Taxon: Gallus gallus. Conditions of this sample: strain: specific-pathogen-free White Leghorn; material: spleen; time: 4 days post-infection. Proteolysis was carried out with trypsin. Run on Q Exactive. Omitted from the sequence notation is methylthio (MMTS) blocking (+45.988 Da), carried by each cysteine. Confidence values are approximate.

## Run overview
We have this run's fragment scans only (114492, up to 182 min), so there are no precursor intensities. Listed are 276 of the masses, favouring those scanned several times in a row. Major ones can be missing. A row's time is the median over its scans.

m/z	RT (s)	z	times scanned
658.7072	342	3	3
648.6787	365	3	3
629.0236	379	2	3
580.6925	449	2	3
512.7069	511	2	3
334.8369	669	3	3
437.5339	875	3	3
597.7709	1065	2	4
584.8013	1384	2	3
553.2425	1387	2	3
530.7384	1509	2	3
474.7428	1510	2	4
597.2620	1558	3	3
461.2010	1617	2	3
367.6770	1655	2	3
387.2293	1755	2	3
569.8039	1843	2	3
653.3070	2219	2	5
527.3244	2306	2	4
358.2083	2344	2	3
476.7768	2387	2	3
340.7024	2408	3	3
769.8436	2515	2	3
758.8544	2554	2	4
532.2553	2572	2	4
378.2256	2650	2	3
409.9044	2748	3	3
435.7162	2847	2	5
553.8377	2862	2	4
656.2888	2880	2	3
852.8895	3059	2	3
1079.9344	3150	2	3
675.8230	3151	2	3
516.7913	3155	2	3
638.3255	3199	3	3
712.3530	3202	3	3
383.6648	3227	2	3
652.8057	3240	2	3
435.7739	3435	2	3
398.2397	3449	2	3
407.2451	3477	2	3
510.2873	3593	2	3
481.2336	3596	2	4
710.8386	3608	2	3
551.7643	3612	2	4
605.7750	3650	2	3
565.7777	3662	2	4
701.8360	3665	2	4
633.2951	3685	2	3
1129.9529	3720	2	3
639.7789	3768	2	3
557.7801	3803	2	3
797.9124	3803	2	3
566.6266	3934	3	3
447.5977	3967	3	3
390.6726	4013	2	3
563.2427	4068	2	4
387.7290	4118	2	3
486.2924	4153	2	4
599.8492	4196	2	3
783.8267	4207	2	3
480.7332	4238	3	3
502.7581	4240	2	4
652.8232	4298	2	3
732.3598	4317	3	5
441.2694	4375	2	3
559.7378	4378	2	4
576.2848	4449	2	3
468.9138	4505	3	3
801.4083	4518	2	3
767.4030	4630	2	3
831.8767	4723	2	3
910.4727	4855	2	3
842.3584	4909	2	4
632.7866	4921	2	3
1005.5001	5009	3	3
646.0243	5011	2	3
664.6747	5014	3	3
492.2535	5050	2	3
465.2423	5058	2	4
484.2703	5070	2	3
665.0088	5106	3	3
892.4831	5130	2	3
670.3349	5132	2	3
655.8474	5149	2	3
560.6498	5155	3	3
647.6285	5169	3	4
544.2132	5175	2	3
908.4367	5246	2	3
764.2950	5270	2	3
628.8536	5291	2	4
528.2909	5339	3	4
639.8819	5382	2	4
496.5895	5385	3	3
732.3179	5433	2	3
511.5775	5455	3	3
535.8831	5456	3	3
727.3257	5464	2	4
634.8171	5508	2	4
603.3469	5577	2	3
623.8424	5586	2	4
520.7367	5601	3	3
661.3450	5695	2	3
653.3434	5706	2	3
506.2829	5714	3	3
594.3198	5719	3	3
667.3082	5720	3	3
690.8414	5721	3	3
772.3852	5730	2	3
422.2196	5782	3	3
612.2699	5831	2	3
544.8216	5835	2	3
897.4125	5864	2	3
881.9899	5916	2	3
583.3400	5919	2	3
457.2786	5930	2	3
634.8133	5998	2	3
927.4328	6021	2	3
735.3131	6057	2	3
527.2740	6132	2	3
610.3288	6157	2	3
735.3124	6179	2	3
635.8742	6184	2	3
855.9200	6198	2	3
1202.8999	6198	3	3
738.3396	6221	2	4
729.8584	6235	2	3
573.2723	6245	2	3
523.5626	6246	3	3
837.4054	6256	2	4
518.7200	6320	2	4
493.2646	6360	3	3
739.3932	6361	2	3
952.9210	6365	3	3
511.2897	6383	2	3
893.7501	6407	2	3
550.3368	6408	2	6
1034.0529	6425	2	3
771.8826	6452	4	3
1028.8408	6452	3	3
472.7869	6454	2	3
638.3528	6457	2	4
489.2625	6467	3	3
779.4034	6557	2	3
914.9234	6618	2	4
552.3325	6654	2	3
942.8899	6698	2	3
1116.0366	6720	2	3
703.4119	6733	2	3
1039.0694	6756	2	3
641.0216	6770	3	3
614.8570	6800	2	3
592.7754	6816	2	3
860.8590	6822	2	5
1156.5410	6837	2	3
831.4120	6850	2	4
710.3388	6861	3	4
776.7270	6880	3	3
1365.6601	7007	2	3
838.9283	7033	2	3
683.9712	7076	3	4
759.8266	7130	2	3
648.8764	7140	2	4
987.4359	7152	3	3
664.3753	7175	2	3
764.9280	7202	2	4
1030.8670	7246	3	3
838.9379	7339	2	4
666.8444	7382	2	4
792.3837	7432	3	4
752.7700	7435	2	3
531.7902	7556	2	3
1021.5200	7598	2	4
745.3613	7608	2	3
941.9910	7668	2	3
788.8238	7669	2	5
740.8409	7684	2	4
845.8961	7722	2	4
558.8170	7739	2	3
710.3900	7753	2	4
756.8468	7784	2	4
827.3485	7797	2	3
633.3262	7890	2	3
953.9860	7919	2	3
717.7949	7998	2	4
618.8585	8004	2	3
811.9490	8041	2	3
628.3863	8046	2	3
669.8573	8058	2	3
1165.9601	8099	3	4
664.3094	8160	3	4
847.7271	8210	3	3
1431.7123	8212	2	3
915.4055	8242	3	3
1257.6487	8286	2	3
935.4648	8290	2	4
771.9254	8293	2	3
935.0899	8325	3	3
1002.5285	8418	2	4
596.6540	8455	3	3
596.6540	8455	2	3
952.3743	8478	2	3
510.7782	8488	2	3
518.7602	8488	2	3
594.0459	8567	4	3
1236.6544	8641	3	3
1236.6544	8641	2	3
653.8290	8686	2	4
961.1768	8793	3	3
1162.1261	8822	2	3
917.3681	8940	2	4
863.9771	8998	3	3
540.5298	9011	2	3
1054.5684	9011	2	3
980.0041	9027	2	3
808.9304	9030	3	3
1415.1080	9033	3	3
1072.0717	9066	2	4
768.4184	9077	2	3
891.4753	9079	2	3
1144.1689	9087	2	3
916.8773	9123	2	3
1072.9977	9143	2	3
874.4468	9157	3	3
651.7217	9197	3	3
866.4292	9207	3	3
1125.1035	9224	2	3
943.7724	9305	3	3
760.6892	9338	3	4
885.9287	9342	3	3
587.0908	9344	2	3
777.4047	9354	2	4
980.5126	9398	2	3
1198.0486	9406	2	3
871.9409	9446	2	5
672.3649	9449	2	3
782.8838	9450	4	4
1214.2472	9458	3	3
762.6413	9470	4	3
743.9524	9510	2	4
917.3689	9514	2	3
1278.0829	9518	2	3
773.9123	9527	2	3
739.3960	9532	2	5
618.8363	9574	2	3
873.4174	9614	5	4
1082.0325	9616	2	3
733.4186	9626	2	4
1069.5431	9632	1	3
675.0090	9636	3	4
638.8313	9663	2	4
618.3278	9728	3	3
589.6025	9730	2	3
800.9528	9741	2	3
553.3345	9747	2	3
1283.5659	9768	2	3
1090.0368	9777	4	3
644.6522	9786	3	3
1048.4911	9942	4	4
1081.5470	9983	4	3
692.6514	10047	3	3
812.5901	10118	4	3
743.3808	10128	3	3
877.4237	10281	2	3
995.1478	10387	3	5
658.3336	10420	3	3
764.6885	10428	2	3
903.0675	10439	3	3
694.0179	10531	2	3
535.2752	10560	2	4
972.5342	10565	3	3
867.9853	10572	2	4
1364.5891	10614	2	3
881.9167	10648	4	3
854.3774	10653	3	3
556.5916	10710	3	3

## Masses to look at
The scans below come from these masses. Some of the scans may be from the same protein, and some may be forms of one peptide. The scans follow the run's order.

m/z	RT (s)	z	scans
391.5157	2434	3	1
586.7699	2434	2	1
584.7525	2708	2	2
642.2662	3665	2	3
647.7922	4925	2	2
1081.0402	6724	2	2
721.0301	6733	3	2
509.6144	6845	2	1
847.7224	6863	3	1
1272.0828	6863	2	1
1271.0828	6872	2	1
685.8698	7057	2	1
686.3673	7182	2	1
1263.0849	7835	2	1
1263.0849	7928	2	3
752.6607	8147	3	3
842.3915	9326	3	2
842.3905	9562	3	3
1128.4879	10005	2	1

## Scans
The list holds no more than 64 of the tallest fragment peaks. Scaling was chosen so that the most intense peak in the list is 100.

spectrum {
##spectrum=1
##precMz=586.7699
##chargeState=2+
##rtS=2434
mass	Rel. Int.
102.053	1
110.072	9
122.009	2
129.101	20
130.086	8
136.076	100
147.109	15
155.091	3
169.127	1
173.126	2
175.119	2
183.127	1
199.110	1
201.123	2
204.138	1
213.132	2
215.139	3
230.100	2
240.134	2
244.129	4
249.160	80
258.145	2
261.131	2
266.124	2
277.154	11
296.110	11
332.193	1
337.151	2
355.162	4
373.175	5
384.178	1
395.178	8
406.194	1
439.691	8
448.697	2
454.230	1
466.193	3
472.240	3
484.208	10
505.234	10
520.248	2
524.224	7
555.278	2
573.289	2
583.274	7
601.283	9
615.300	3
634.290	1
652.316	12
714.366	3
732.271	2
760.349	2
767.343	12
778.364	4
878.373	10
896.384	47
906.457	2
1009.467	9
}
Peptide candidates:
1) YIEDKEVCK: confident, 99%
Source protein: Albumin (ALB, P19121)
Explained peaks: 129.101 y1-H2O, 130.086 y1-NH3, 136.076 immonium Y, 240.134 int(KE-H2O), 244.129 int(DK), 249.160 a2, 258.145 int(KE), 277.154 b2, 296.110 y2, 384.178 y6^2, 395.178 y3, 406.194 b3, 439.691 y7-H2O^2, 448.697 y7^2, 472.240 int(DKEV), 505.234 y8^2, 524.224 y4, 652.316 y5, 760.349 b6-H2O, 767.343 y6, 778.364 b6, 878.373 y7-H2O, 896.384 y7, 1009.467 y8

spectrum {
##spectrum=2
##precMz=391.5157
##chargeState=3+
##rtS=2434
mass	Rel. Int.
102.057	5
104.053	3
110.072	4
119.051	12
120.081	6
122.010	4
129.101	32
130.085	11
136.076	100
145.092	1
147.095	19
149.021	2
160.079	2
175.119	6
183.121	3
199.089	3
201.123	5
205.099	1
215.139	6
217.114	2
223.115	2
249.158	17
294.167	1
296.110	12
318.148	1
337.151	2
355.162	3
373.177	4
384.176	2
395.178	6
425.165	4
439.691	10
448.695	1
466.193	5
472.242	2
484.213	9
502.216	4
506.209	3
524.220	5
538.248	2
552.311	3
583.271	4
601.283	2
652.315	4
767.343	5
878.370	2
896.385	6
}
Same neutral mass as scan 1, at another charge and at about the same time. Shared peaks include that scan's y2, y3, y4, y5, y6, y6^2, y7 and y7^2.
Peptide candidates:
1) YIEDKEVCK: confident, 99%
Source protein: Albumin (ALB, P19121)
Explained peaks: 129.101 y1-H2O, 130.085 y1-NH3, 136.076 immonium Y, 249.158 a2, 296.110 y2, 318.148 y5-NH3^2, 384.176 y6^2, 395.178 y3, 439.691 y7-H2O^2, 448.695 y7^2, 472.242 int(DKEV), 502.216 int(EDKE), 506.209 y4-H2O, 524.220 y4, 652.315 y5, 767.343 y6, 878.370 y7-H2O, 896.385 y7

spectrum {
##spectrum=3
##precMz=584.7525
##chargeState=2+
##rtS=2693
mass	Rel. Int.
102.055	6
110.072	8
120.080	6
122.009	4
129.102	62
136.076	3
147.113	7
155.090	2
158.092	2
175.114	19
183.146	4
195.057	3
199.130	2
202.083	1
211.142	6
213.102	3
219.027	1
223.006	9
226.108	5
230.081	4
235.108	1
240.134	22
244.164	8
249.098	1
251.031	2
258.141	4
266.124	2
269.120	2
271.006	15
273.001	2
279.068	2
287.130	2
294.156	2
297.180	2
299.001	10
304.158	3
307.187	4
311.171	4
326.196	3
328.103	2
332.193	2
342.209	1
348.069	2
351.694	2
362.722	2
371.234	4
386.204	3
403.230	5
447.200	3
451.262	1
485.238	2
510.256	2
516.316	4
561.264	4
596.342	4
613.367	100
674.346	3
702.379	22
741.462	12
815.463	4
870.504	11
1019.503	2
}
Peptide candidates:
1) CCEKPIVER: confident, 99%
Source protein: Albumin (ALB, P19121)
Explained peaks: 102.055 immonium E, 122.009 a1, 158.092 y1-NH3, 211.142 int(PI), 271.006 a2, 299.001 b2, 307.187 y5^2, 362.722 y6-NH3^2, 371.234 y6^2, 386.204 y3-NH3, 403.230 y3, 510.256 y8^2, 516.316 y4, 596.342 y5-NH3, 613.367 y5, 741.462 y6, 870.504 y7, 1019.503 y8

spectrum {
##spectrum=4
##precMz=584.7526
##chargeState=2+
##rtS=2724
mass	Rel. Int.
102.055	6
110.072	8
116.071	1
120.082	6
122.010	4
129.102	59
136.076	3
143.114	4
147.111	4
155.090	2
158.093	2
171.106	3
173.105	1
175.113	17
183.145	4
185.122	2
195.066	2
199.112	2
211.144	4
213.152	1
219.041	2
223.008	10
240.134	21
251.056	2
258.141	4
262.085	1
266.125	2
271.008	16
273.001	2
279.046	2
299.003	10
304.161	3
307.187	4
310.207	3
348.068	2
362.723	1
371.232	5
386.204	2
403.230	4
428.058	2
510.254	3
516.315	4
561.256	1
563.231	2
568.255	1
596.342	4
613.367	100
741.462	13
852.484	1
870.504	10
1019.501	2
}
Same precursor as scan 3. The peaks in common include scan 3's y4, y5, y5^2, y6, y6^2, y7, y8 and y8^2.
Peptide candidates:
1) CCEKPIVER: confident, 99%
Source protein: Albumin (ALB, P19121)
Explained peaks: 102.055 immonium E, 122.010 a1, 158.093 y1-NH3, 211.144 int(PI), 271.008 a2, 279.046 int(CE), 299.003 b2, 304.161 y2, 307.187 y5^2, 362.723 y6-NH3^2, 371.232 y6^2, 386.204 y3-NH3, 403.230 y3, 510.254 y8^2, 516.315 y4, 596.342 y5-NH3, 613.367 y5, 741.462 y6, 870.504 y7, 1019.501 y8

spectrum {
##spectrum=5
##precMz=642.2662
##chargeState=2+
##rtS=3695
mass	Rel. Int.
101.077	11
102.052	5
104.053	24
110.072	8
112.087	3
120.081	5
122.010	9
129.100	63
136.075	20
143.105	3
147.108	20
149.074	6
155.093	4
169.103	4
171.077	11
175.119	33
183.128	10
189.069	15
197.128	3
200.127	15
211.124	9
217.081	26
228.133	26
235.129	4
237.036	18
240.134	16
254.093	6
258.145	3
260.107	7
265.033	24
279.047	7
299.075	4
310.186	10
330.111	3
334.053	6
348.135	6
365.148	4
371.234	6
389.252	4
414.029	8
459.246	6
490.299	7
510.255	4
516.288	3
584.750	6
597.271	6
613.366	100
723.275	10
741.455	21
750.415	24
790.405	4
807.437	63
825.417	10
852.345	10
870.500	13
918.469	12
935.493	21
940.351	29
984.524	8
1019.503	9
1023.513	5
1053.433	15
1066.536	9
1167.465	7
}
Against scan 4, this peptide measures about 115.03 Da heavier. The peaks in common include that scan's y5, y6, y6^2, y7, y8 and y8^2. Shifted by that mass: scan 4's b2 to 414.029 (b3 here).
Peptide candidates:
1) DCCEKPIVER: confident, 99%
Source protein: Albumin (ALB, P19121)
Explained peaks: 112.087 immonium R-NH3, 175.119 y1, 237.036 a2, 265.033 b2, 371.234 y6^2, 414.029 b3, 510.255 y8^2, 584.750 y9^2, 613.366 y5, 741.455 y6, 870.500 y7, 1019.503 y8
Further peaks fit a co-eluting peptide: TDMQGPYTTLR, 2+, precursor 641.81. Ions: 217.081 b2, 389.252 y3, 490.299 y4, 750.415 y6, 807.437 y7, 935.493 y8, 1066.536 y9

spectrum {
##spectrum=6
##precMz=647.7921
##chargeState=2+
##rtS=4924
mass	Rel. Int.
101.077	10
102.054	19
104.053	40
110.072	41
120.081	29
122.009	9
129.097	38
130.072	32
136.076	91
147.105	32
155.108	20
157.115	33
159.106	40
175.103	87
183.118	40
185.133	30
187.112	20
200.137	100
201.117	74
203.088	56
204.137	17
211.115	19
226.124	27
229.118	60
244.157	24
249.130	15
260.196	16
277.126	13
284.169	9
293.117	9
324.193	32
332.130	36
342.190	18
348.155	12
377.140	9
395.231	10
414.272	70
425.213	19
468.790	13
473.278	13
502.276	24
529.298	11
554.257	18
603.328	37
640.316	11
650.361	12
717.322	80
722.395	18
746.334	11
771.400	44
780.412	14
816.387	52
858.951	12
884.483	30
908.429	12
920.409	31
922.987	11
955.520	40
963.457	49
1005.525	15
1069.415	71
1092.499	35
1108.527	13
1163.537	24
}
Peptide candidates:
1) MAEFVYEYSR: confident, 99%
Source protein: Albumin (ALB, P19121)
Explained peaks: 102.054 immonium E, 104.053 immonium M, 120.081 immonium F, 136.076 immonium Y, 203.088 b2, 332.130 b3, 348.155 int(AEF), 425.213 y3, 554.257 y4, 717.322 y5, 816.387 y6, 963.457 y7, 1092.499 y8, 1163.537 y9

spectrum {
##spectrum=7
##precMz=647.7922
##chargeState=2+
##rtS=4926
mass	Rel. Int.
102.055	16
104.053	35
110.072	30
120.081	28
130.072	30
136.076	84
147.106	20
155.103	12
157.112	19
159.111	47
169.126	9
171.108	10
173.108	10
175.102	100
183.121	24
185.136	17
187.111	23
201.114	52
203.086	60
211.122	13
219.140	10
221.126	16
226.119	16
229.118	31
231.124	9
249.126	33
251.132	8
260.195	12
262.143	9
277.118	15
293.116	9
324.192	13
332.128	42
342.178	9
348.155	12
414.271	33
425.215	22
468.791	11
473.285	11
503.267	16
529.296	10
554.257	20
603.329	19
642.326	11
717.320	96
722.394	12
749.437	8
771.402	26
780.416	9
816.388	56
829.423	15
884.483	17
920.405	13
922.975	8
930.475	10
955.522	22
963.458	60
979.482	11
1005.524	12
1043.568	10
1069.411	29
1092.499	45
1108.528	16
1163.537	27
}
The same precursor as scan 6 and at about the same time. Recurring here: that scan's b3, y3, y4, y5, y6, y7, y8 and y9.
Peptide candidates:
1) MAEFVYEYSR: confident, 99%
Source protein: Albumin (ALB, P19121)
Explained peaks: 102.055 immonium E, 104.053 immonium M, 120.081 immonium F, 136.076 immonium Y, 203.086 b2, 332.128 b3, 348.155 int(AEF), 425.215 y3, 554.257 y4, 717.320 y5, 816.388 y6, 963.458 y7, 1092.499 y8, 1163.537 y9

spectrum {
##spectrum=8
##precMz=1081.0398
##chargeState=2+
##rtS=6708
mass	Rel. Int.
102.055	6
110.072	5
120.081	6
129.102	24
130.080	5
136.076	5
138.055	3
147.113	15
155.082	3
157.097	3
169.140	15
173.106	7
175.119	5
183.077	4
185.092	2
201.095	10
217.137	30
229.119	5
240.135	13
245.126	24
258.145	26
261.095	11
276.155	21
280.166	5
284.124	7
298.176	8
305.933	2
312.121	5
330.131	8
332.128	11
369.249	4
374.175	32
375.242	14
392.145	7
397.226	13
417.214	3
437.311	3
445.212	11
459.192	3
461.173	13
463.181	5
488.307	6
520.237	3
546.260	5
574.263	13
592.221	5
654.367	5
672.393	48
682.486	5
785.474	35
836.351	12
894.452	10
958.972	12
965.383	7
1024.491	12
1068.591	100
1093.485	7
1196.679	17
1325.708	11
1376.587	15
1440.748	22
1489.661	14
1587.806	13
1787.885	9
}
Peptide candidates:
1) IMEAEFDEKPADLPSLVEK: confident, 99%
Source protein: Albumin (ALB, P19121)
Explained peaks: 102.055 immonium E, 120.081 immonium F, 129.102 y1-H2O, 147.113 y1, 157.097 int(PS-CO), 185.092 int(PS), 217.137 a2, 229.119 int(DL), 258.145 y2-H2O, 276.155 y2, 280.166 int(LPS-H2O), 284.124 int(PAD), 298.176 int(LPS), 330.131 int(EAE), 332.128 int(MEA), 374.175 b3, 392.145 int(EFD), 417.214 a4, 445.212 b4, 463.181 int(AEFD), 488.307 y4, 520.237 int(FDEK), 546.260 a5, 574.263 b5, 654.367 y12-H2O^2, 672.393 y6, 785.474 y7, 836.351 b7, 894.452 y16^2, 958.972 y17^2, 965.383 b8, 1024.491 y18^2, 1068.591 y10, 1093.485 b9, 1196.679 y11, 1325.708 y12, 1376.587 b12, 1440.748 y13, 1489.661 b13, 1587.806 y14, 1787.885 y16

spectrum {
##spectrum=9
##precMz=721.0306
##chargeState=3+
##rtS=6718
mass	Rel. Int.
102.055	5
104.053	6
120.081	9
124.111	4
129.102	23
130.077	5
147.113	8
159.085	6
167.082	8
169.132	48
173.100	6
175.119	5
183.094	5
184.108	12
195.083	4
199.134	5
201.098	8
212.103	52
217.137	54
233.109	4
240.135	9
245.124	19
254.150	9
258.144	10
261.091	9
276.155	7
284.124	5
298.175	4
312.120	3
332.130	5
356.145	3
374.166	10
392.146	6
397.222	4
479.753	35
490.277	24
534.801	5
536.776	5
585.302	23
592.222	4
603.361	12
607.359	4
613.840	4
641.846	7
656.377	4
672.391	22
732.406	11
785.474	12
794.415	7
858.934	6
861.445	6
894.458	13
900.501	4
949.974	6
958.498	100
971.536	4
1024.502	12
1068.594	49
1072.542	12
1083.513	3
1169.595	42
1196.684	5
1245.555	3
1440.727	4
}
Same neutral mass as scan 8, at another charge and at about the same time. The peaks in common include that scan's y1, y2, y6, y7, y10, y11, y16^2 and y18^2.
Peptide candidates:
1) IMEAEFDEKPADLPSLVEK: confident, 99%
Source protein: Albumin (ALB, P19121)
Explained peaks: 102.055 immonium E, 104.053 immonium M, 120.081 immonium F, 129.102 y1-H2O, 147.113 y1, 217.137 a2, 258.144 y2-H2O, 276.155 y2, 284.124 int(PAD), 298.175 int(LPS), 392.146 int(EFD), 534.801 y10^2, 672.391 y6, 785.474 y7, 794.415 y14^2, 858.934 y15^2, 894.458 y16^2, 900.501 y8, 949.974 y17-H2O^2, 971.536 y9, 1024.502 y18^2, 1068.594 y10, 1196.684 y11

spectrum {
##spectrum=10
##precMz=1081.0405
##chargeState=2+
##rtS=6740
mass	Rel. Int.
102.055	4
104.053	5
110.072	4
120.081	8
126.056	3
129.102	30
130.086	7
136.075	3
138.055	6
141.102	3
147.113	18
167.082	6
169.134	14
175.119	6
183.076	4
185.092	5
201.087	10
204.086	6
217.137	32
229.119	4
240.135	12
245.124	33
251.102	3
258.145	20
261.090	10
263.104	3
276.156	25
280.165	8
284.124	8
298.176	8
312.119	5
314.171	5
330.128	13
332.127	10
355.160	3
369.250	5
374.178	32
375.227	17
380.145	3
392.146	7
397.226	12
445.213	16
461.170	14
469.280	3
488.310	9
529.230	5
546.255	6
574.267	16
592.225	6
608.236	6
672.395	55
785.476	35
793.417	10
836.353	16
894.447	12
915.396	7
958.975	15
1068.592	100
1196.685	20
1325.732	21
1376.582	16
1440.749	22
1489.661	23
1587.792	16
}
The same precursor as scan 8. Recurring here: scan 8's y6, y7, y10, y11, y12, y13, y16^2 and y17^2.
Peptide candidates:
1) IMEAEFDEKPADLPSLVEK: confident, 99%
Source protein: Albumin (ALB, P19121)
Explained peaks: 102.055 immonium E, 104.053 immonium M, 120.081 immonium F, 129.102 y1-H2O, 130.086 y1-NH3, 147.113 y1, 167.082 int(PS-H2O), 183.076 int(EA-H2O), 185.092 int(PS), 201.087 int(EA), 217.137 a2, 229.119 int(DL), 258.145 y2-H2O, 261.090 int(ME), 263.104 int(FD), 276.156 y2, 280.165 int(LPS-H2O), 284.124 int(PAD), 298.176 int(LPS), 312.119 int(EAE-H2O), 330.128 int(EAE), 332.127 int(MEA), 374.178 b3, 375.227 y3, 392.146 int(EFD), 445.213 b4, 461.170 int(MEAE), 488.310 y4, 672.395 y6, 785.476 y7, 836.353 b7, 894.447 y16^2, 958.975 y17^2, 1068.592 y10, 1196.685 y11, 1325.732 y12, 1376.582 b12, 1440.749 y13, 1489.661 b13

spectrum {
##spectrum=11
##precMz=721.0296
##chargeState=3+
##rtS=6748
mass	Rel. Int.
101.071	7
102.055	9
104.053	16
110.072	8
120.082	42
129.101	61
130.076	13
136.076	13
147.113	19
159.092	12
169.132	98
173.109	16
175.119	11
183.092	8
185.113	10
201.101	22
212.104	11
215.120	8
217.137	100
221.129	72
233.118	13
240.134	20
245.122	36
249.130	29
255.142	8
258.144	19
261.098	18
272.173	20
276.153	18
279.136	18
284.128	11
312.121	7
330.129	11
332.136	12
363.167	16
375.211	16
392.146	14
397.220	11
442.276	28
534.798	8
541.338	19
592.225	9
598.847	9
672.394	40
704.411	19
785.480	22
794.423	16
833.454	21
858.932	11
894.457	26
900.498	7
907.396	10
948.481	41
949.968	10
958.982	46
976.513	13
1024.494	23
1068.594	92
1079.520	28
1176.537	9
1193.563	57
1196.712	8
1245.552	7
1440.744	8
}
Same neutral mass as scan 10, in a different charge state and at about the same time. The peaks in common include that scan's y1, y2, y6, y7, y10, y13, y16^2 and y17^2.
Peptide candidates:
1) IMEAEFDEKPADLPSLVEK: confident, 99%
Source protein: Albumin (ALB, P19121)
Explained peaks: 102.055 immonium E, 104.053 immonium M, 120.082 immonium F, 129.101 y1-H2O, 147.113 y1, 217.137 a2, 258.144 y2-H2O, 276.153 y2, 312.121 int(EAE-H2O), 330.129 int(EAE), 392.146 int(EFD), 534.798 y10^2, 598.847 y11^2, 672.394 y6, 785.480 y7, 794.423 y14^2, 858.932 y15^2, 894.457 y16^2, 900.498 y8, 949.968 y17-H2O^2, 958.982 y17^2, 1024.494 y18^2, 1068.594 y10, 1196.712 y11, 1440.744 y13

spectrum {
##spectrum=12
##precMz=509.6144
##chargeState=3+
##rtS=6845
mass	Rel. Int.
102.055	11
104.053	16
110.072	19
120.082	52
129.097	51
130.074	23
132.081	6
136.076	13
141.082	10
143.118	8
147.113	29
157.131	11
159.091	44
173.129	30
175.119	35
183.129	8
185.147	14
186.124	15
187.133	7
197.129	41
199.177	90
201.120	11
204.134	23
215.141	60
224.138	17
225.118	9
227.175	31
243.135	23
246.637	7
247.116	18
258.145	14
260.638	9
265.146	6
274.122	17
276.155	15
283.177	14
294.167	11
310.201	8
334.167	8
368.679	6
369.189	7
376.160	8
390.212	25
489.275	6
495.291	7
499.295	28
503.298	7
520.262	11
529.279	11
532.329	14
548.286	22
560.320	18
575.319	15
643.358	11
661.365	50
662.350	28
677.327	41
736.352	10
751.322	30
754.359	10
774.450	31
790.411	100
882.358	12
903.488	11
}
Peptide candidates:
1) RHPEFSIQLIMR: confident, 99%
Source protein: Albumin (ALB, P19121)
Explained peaks: 102.055 immonium E, 104.053 immonium M, 110.072 immonium H, 120.082 immonium F, 175.119 y1, 260.638 b4^2, 276.155 b2-H2O, 294.167 b2, 334.167 b5^2, 368.679 b6-H2O^2, 495.291 y8-H2O^2, 520.262 b4, 532.329 y4, 643.358 y5-NH3, 736.352 b6-H2O, 754.359 b6
Further peaks fit a co-eluting peptide: QLITGLWGK, 2+, precursor 508.30. Ions: 147.113 y1, 204.134 y2, 390.212 y3, 503.298 y4, 560.320 y5, 661.365 y6, 774.450 y7

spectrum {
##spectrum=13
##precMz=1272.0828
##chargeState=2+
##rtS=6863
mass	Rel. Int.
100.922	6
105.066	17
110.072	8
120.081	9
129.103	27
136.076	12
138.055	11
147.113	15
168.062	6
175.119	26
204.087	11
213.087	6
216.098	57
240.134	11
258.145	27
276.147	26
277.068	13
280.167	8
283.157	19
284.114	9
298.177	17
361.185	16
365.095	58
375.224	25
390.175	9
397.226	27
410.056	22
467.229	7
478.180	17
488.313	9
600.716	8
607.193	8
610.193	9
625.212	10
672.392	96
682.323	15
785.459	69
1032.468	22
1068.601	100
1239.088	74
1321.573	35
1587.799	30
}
Peptide candidates:
1) SQCIM(+15.99)EAEFDEKPADLPSLVEK via the M+2 peak: fairly confident, 90%
Source protein: Albumin (ALB, P19121)
Explained peaks: 120.081 immonium F, 129.103 y1-H2O, 147.113 y1, 216.098 b2, 258.145 y2-H2O, 280.167 int(LPS-H2O), 298.177 int(LPS), 365.095 b3, 375.224 y3, 478.180 b4, 488.313 y4, 625.212 b5, 672.392 y6, 1068.601 y10, 1239.088 precursor-CH4SO^2

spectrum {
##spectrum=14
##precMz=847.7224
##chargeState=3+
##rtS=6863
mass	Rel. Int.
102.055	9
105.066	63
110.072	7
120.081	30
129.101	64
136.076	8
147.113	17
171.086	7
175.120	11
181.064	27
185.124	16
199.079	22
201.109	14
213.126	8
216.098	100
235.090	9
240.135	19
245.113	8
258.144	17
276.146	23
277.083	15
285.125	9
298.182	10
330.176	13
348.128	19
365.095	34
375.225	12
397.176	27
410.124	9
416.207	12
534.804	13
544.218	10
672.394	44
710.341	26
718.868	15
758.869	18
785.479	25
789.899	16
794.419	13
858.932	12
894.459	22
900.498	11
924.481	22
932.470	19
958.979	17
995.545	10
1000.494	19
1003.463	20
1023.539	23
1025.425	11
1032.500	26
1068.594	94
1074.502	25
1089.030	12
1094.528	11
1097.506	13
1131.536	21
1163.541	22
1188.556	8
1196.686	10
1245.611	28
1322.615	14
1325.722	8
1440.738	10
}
Relative to scan 9, this peptide measures about 380.08 Da heavier. The peaks in common include that scan's y7, y8, y10, y10^2, y11, y14^2, y15^2 and y16^2.
Peptide candidates:
1) SQCIM(+15.99)EAEFDEKPADLPSLVEK: confident, 99%
Source protein: Albumin (ALB, P19121)
Explained peaks: 102.055 immonium E, 120.081 immonium F, 129.101 y1-H2O, 147.113 y1, 216.098 b2, 258.144 y2-H2O, 365.095 b3, 375.225 y3, 410.124 int(CIM(+15.99)), 534.804 y10^2, 672.394 y6, 785.479 y7, 794.419 y14^2, 858.932 y15^2, 894.459 y16^2, 900.498 y8, 958.979 y17^2, 1000.494 y18-CH4SO^2, 1032.500 y18^2, 1068.594 y10, 1089.030 y19^2, 1131.536 y20-CH4SO^2, 1163.541 y20^2, 1196.686 y11, 1325.722 y12

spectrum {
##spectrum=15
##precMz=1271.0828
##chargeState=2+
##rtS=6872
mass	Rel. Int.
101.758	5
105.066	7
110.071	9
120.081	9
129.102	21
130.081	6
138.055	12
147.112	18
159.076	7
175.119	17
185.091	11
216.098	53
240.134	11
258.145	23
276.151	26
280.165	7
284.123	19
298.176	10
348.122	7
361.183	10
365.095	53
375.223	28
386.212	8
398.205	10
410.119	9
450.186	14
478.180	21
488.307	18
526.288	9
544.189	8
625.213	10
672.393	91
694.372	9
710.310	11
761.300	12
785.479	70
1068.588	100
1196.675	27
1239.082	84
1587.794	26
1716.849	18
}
Same neutral mass as scan 14, in a different charge state and at about the same time. Recurring here: scan 14's b2, b3, y1, y3, y6, y7, y10 and y11.
Peptide candidates:
1) SQCIM(+15.99)EAEFDEKPADLPSLVEK: confident, 99%
Source protein: Albumin (ALB, P19121)
Explained peaks: 120.081 immonium F, 129.102 y1-H2O, 147.112 y1, 185.091 int(PS), 216.098 b2, 258.145 y2-H2O, 276.151 y2, 280.165 int(LPS-H2O), 284.123 int(PAD), 298.176 int(LPS), 348.122 int(M(+15.99)EA), 365.095 b3, 375.223 y3, 450.186 a4, 478.180 b4, 488.307 y4, 526.288 int(PSLVE), 625.213 b5, 672.393 y6, 785.479 y7, 1068.588 y10, 1196.675 y11, 1239.082 precursor-CH4SO^2, 1716.849 y15

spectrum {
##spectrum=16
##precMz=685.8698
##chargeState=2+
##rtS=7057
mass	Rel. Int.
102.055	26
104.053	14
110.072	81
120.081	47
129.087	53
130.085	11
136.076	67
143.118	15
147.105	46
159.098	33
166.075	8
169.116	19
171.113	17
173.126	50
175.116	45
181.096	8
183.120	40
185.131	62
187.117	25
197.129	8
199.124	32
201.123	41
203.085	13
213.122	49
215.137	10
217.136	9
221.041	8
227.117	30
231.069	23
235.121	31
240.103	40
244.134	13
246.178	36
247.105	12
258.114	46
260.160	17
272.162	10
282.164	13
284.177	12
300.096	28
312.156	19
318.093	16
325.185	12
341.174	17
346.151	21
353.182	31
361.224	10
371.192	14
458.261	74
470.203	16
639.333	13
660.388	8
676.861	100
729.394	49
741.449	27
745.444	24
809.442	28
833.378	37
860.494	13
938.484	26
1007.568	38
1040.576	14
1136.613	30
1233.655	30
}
Peptide candidates:
1) HPEFSIQLIMR: leaning, 80%
Source protein: Albumin (ALB, P19121), if the peptide is right
Explained peaks: 102.055 immonium E, 104.053 immonium M, 110.072 immonium H, 120.081 immonium F, 175.116 y1, 235.121 b2, 346.151 b3-H2O, 660.388 y5, 676.861 precursor-H2O^2, 860.494 y7, 1007.568 y8, 1136.613 y9, 1233.655 y10

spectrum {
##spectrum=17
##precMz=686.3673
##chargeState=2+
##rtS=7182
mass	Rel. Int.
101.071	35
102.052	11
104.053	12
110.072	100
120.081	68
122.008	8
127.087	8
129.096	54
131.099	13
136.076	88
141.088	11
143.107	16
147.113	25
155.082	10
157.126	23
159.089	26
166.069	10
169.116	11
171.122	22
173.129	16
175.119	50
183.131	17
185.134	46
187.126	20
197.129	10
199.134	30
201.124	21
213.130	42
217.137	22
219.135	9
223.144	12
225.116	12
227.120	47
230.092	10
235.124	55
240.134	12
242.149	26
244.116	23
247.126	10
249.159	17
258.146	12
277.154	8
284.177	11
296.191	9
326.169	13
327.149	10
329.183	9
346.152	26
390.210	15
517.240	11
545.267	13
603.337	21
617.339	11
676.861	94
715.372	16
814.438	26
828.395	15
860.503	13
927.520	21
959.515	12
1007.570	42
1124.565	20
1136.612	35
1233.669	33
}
Peptide candidates:
1) HPEFSIQLIMR via the M+1 peak: confident, 99%
Source protein: Albumin (ALB, P19121)
Explained peaks: 101.071 immonium Q, 104.053 immonium M, 110.072 immonium H, 120.081 immonium F, 175.119 y1, 329.183 int(SIQ), 346.152 b3-H2O, 617.339 y10^2, 676.861 precursor-H2O^2, 860.503 y7, 1007.570 y8, 1136.612 y9, 1233.669 y10

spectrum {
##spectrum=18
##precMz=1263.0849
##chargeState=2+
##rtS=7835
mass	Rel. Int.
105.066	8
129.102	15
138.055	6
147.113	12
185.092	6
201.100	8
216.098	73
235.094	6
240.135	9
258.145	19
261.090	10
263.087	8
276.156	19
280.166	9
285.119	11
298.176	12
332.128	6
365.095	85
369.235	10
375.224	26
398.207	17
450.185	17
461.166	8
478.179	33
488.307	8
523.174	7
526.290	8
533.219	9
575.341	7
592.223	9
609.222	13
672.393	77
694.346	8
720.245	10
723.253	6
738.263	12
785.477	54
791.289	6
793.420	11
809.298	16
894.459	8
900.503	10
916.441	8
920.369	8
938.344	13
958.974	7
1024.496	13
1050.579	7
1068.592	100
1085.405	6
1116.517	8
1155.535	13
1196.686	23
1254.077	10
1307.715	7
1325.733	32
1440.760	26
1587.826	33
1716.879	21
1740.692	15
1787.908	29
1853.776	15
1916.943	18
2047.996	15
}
Relative to scan 14, the neutral mass is about 15.99 Da lighter. Shared peaks include scan 14's y6, y7, y8, y10, y11, y12, y16^2 and y17^2. Moved by the same mass, divided by the ion's charge: scan 14's y18^2 to 1024.496, y20^2 to 1155.535.
Peptide candidates:
1) SQCIMEAEFDEKPADLPSLVEK: confident, 99%
Source protein: Albumin (ALB, P19121)
Explained peaks: 129.102 y1-H2O, 147.113 y1, 185.092 int(PS), 216.098 b2, 235.094 int(CI-CO), 258.145 y2-H2O, 261.090 int(ME), 263.087 int(CI), 276.156 y2, 280.166 int(LPS-H2O), 298.176 int(LPS), 332.128 int(MEA), 365.095 b3, 375.224 y3, 450.185 a4, 478.179 b4, 488.307 y4, 523.174 int(CIME), 526.290 int(PSLVE), 575.341 y5, 609.222 b5, 672.393 y6, 720.245 b6-H2O, 738.263 b6, 785.477 y7, 791.289 b7-H2O, 809.298 b7, 894.459 y16^2, 900.503 y8, 938.344 b8, 958.974 y17^2, 1024.496 y18^2, 1050.579 y10-H2O, 1068.592 y10, 1085.405 b9, 1155.535 y20^2, 1196.686 y11, 1254.077 precursor-H2O^2, 1307.715 y12-H2O, 1325.733 y12, 1440.760 y13, 1587.826 y14, 1716.879 y15, 1740.692 b15, 1787.908 y16, 1853.776 b16, 1916.943 y17, 2047.996 y18

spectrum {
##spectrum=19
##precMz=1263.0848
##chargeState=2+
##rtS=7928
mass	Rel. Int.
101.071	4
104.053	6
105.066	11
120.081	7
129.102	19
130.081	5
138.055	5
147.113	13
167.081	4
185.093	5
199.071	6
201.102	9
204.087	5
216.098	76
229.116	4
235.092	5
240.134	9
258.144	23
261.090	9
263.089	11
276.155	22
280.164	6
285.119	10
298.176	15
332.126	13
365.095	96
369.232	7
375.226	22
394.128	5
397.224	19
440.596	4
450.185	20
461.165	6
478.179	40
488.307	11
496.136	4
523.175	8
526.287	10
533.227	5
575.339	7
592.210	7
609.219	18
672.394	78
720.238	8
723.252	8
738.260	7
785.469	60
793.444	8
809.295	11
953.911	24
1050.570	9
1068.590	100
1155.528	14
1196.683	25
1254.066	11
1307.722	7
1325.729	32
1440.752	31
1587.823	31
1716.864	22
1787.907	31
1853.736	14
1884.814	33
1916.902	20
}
Same precursor as scan 18, but 2 min later. Shared peaks include that scan's y10, y11, y12, y13, y14, y15, y16 and y20^2.
Peptide candidates:
1) SQCIMEAEFDEKPADLPSLVEK: confident, 99%
Source protein: Albumin (ALB, P19121)
Explained peaks: 101.071 immonium Q, 104.053 immonium M, 120.081 immonium F, 129.102 y1-H2O, 147.113 y1, 167.081 int(PS-H2O), 185.093 int(PS), 199.071 b2-NH3, 216.098 b2, 229.116 int(DL), 235.092 int(CI-CO), 258.144 y2-H2O, 261.090 int(ME), 263.089 int(CI), 276.155 y2, 280.164 int(LPS-H2O), 298.176 int(LPS), 332.126 int(MEA), 365.095 b3, 375.226 y3, 394.128 int(CIM), 450.185 a4, 478.179 b4, 488.307 y4, 526.287 int(PSLVE), 575.339 y5, 609.219 b5, 672.394 y6, 738.260 b6, 785.469 y7, 809.295 b7, 1050.570 y10-H2O, 1068.590 y10, 1155.528 y20^2, 1196.683 y11, 1254.066 precursor-H2O^2, 1307.722 y12-H2O, 1325.729 y12, 1440.752 y13, 1587.823 y14, 1716.864 y15, 1787.907 y16

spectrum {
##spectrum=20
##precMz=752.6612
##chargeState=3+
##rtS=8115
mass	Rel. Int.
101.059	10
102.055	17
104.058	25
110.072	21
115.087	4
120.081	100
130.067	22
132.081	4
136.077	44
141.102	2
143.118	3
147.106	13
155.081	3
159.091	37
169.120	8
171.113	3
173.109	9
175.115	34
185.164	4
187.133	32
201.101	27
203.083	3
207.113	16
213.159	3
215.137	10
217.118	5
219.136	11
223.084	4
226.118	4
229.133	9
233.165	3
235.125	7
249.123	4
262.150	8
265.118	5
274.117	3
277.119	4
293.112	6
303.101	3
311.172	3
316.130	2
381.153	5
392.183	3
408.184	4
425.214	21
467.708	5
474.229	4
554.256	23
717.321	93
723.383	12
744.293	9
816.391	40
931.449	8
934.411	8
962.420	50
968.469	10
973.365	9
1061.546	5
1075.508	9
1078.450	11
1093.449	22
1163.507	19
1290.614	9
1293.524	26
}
Relative to scan 7, the neutral mass is about 961.39 Da heavier. Shared peaks include scan 7's y3, y4, y5 and y6. Moved by the same mass: that scan's b3 to 1293.524 (b12 here).
Peptide candidates:
1) SFEAGHDAFMAEFVYEYSR: fairly confident, 90%
Source protein: Albumin (ALB, P19121)
Explained peaks: 102.055 immonium E, 110.072 immonium H, 120.081 immonium F, 136.077 immonium Y, 203.083 int(MA), 207.113 a2, 249.123 int(FE-CO), 262.150 y2, 265.118 int(YE-CO), 277.119 int(FE), 293.112 int(YE), 381.153 int(AGHD), 392.183 int(VYE), 408.184 y3-NH3, 425.214 y3, 554.256 y4, 717.321 y5, 744.293 b7, 816.391 y6, 1093.449 b10, 1293.524 b12

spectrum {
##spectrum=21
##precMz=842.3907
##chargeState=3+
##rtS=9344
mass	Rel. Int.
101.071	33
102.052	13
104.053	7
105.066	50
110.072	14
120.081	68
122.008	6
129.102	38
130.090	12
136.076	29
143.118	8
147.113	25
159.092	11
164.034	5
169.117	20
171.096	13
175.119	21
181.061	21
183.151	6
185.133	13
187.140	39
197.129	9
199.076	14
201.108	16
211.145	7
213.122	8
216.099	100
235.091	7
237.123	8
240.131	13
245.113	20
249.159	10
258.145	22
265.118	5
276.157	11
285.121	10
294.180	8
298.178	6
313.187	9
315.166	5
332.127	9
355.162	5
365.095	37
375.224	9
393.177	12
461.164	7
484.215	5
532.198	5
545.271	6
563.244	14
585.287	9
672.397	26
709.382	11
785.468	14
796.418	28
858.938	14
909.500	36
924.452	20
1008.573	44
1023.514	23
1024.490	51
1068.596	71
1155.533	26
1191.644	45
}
The same neutral mass as scan 19, at another charge, but 24 min later. Recurring here: that scan's b3, y1, y2, y3, y6, y7, y10 and y20^2.
Peptide candidates:
1) SQCIMEAEFDEKPADLPSLVEK: fairly confident, 90%
Source protein: Albumin (ALB, P19121)
Explained peaks: 101.071 immonium Q, 104.053 immonium M, 120.081 immonium F, 129.102 y1-H2O, 147.113 y1, 216.099 b2, 258.145 y2-H2O, 276.157 y2, 298.178 int(LPS), 332.127 int(MEA), 365.095 b3, 375.224 y3, 672.397 y6, 785.468 y7, 858.938 y15^2, 1024.490 y18^2, 1068.596 y10, 1155.533 y20^2

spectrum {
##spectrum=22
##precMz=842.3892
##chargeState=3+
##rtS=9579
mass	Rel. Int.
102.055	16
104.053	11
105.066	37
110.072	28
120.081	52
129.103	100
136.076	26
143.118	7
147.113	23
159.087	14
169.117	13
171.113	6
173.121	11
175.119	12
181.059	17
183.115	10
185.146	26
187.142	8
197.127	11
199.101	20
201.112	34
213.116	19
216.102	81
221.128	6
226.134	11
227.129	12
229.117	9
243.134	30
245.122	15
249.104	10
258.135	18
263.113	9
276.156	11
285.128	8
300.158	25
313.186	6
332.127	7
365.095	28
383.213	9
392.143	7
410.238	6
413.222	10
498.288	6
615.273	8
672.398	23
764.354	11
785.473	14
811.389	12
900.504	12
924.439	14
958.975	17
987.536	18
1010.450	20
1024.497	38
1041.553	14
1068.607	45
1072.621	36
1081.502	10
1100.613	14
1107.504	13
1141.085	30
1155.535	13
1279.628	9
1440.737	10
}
Same precursor as scan 21, but 4 min later. Recurring here: that scan's b3, y1, y2, y6, y7, y10, y18^2 and y20^2.
Peptide candidates:
1) SQCIMEAEFDEKPADLPSLVEK: confident, 99%
Source protein: Albumin (ALB, P19121)
Explained peaks: 102.055 immonium E, 104.053 immonium M, 120.081 immonium F, 129.103 y1-H2O, 147.113 y1, 216.102 b2, 276.156 y2, 300.158 int(ADL), 332.127 int(MEA), 365.095 b3, 392.143 int(EFD), 672.398 y6, 785.473 y7, 900.504 y8, 958.975 y17^2, 1024.497 y18^2, 1068.607 y10, 1155.535 y20^2, 1440.737 y13

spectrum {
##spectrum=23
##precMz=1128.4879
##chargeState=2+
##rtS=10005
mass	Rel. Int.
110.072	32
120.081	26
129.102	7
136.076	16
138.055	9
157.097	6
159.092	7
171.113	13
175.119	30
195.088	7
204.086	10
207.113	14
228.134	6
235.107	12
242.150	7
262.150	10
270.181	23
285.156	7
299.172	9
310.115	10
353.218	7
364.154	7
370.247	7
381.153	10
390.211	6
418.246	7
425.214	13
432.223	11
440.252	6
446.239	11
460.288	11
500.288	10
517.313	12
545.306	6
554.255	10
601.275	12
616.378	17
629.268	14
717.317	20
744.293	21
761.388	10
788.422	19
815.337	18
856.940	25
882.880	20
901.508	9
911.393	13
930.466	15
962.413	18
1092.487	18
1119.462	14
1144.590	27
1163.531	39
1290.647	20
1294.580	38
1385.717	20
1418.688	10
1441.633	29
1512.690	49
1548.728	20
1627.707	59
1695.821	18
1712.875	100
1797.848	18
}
The same neutral mass as scan 20, at another charge, but 32 min later. Shared peaks include scan 20's b7, y2, y3, y4 and y5.
Peptide candidates:
1) SFEAGHDAFMAEFVYEYSR: confident, 99%
Source protein: Albumin (ALB, P19121)
Explained peaks: 110.072 immonium H, 120.081 immonium F, 136.076 immonium Y, 175.119 y1, 195.088 int(GH), 207.113 a2, 235.107 b2, 262.150 y2, 310.115 int(GHD), 364.154 b3, 381.153 int(AGHD), 425.214 y3, 554.255 y4, 601.275 a6, 629.268 b6, 717.317 y5, 744.293 b7, 815.337 b8, 882.880 y14^2, 911.393 y15^2, 962.413 b9, 1092.487 y8, 1119.462 precursor-H2O^2, 1163.531 y9, 1294.580 y10, 1441.633 y11, 1512.690 y12, 1627.707 y13

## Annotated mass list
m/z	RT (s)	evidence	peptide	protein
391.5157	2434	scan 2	YIEDKEVCK	ALB
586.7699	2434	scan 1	YIEDKEVCK	ALB
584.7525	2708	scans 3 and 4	CCEKPIVER	ALB
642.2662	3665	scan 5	DCCEKPIVER	ALB
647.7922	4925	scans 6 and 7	MAEFVYEYSR	ALB
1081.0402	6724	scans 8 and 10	IMEAEFDEKPADLPSLVEK	ALB
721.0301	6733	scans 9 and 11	IMEAEFDEKPADLPSLVEK	ALB
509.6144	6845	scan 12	RHPEFSIQLIMR	ALB
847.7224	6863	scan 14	SQCIM(+15.99)EAEFDEKPADLPSLVEK	ALB
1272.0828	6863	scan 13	SQCIM(+15.99)EAEFDEKPADLPSLVEK via the M+2 peak	ALB
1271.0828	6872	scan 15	SQCIM(+15.99)EAEFDEKPADLPSLVEK	ALB
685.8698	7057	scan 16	HPEFSIQLIMR (uncertain)	ALB, if the peptide is right
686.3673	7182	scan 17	HPEFSIQLIMR via the M+1 peak	ALB
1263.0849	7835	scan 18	SQCIMEAEFDEKPADLPSLVEK	ALB
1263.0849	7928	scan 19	SQCIMEAEFDEKPADLPSLVEK	ALB
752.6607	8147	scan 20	SFEAGHDAFMAEFVYEYSR	ALB
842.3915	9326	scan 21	SQCIMEAEFDEKPADLPSLVEK	ALB
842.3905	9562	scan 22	SQCIMEAEFDEKPADLPSLVEK	ALB
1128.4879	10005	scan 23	SFEAGHDAFMAEFVYEYSR	ALB

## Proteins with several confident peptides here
- Scans 1, 2, 3, 4, 5, 6, 7, 8, 9, 10, 11, 12, 13, 14, 15, 17, 18, 19, 20, 21, 22 and 23: 9 peptides of Albumin (ALB, P19121). These scans cover residues 305-376 of its 615 residues. Scan 16 may belong here too.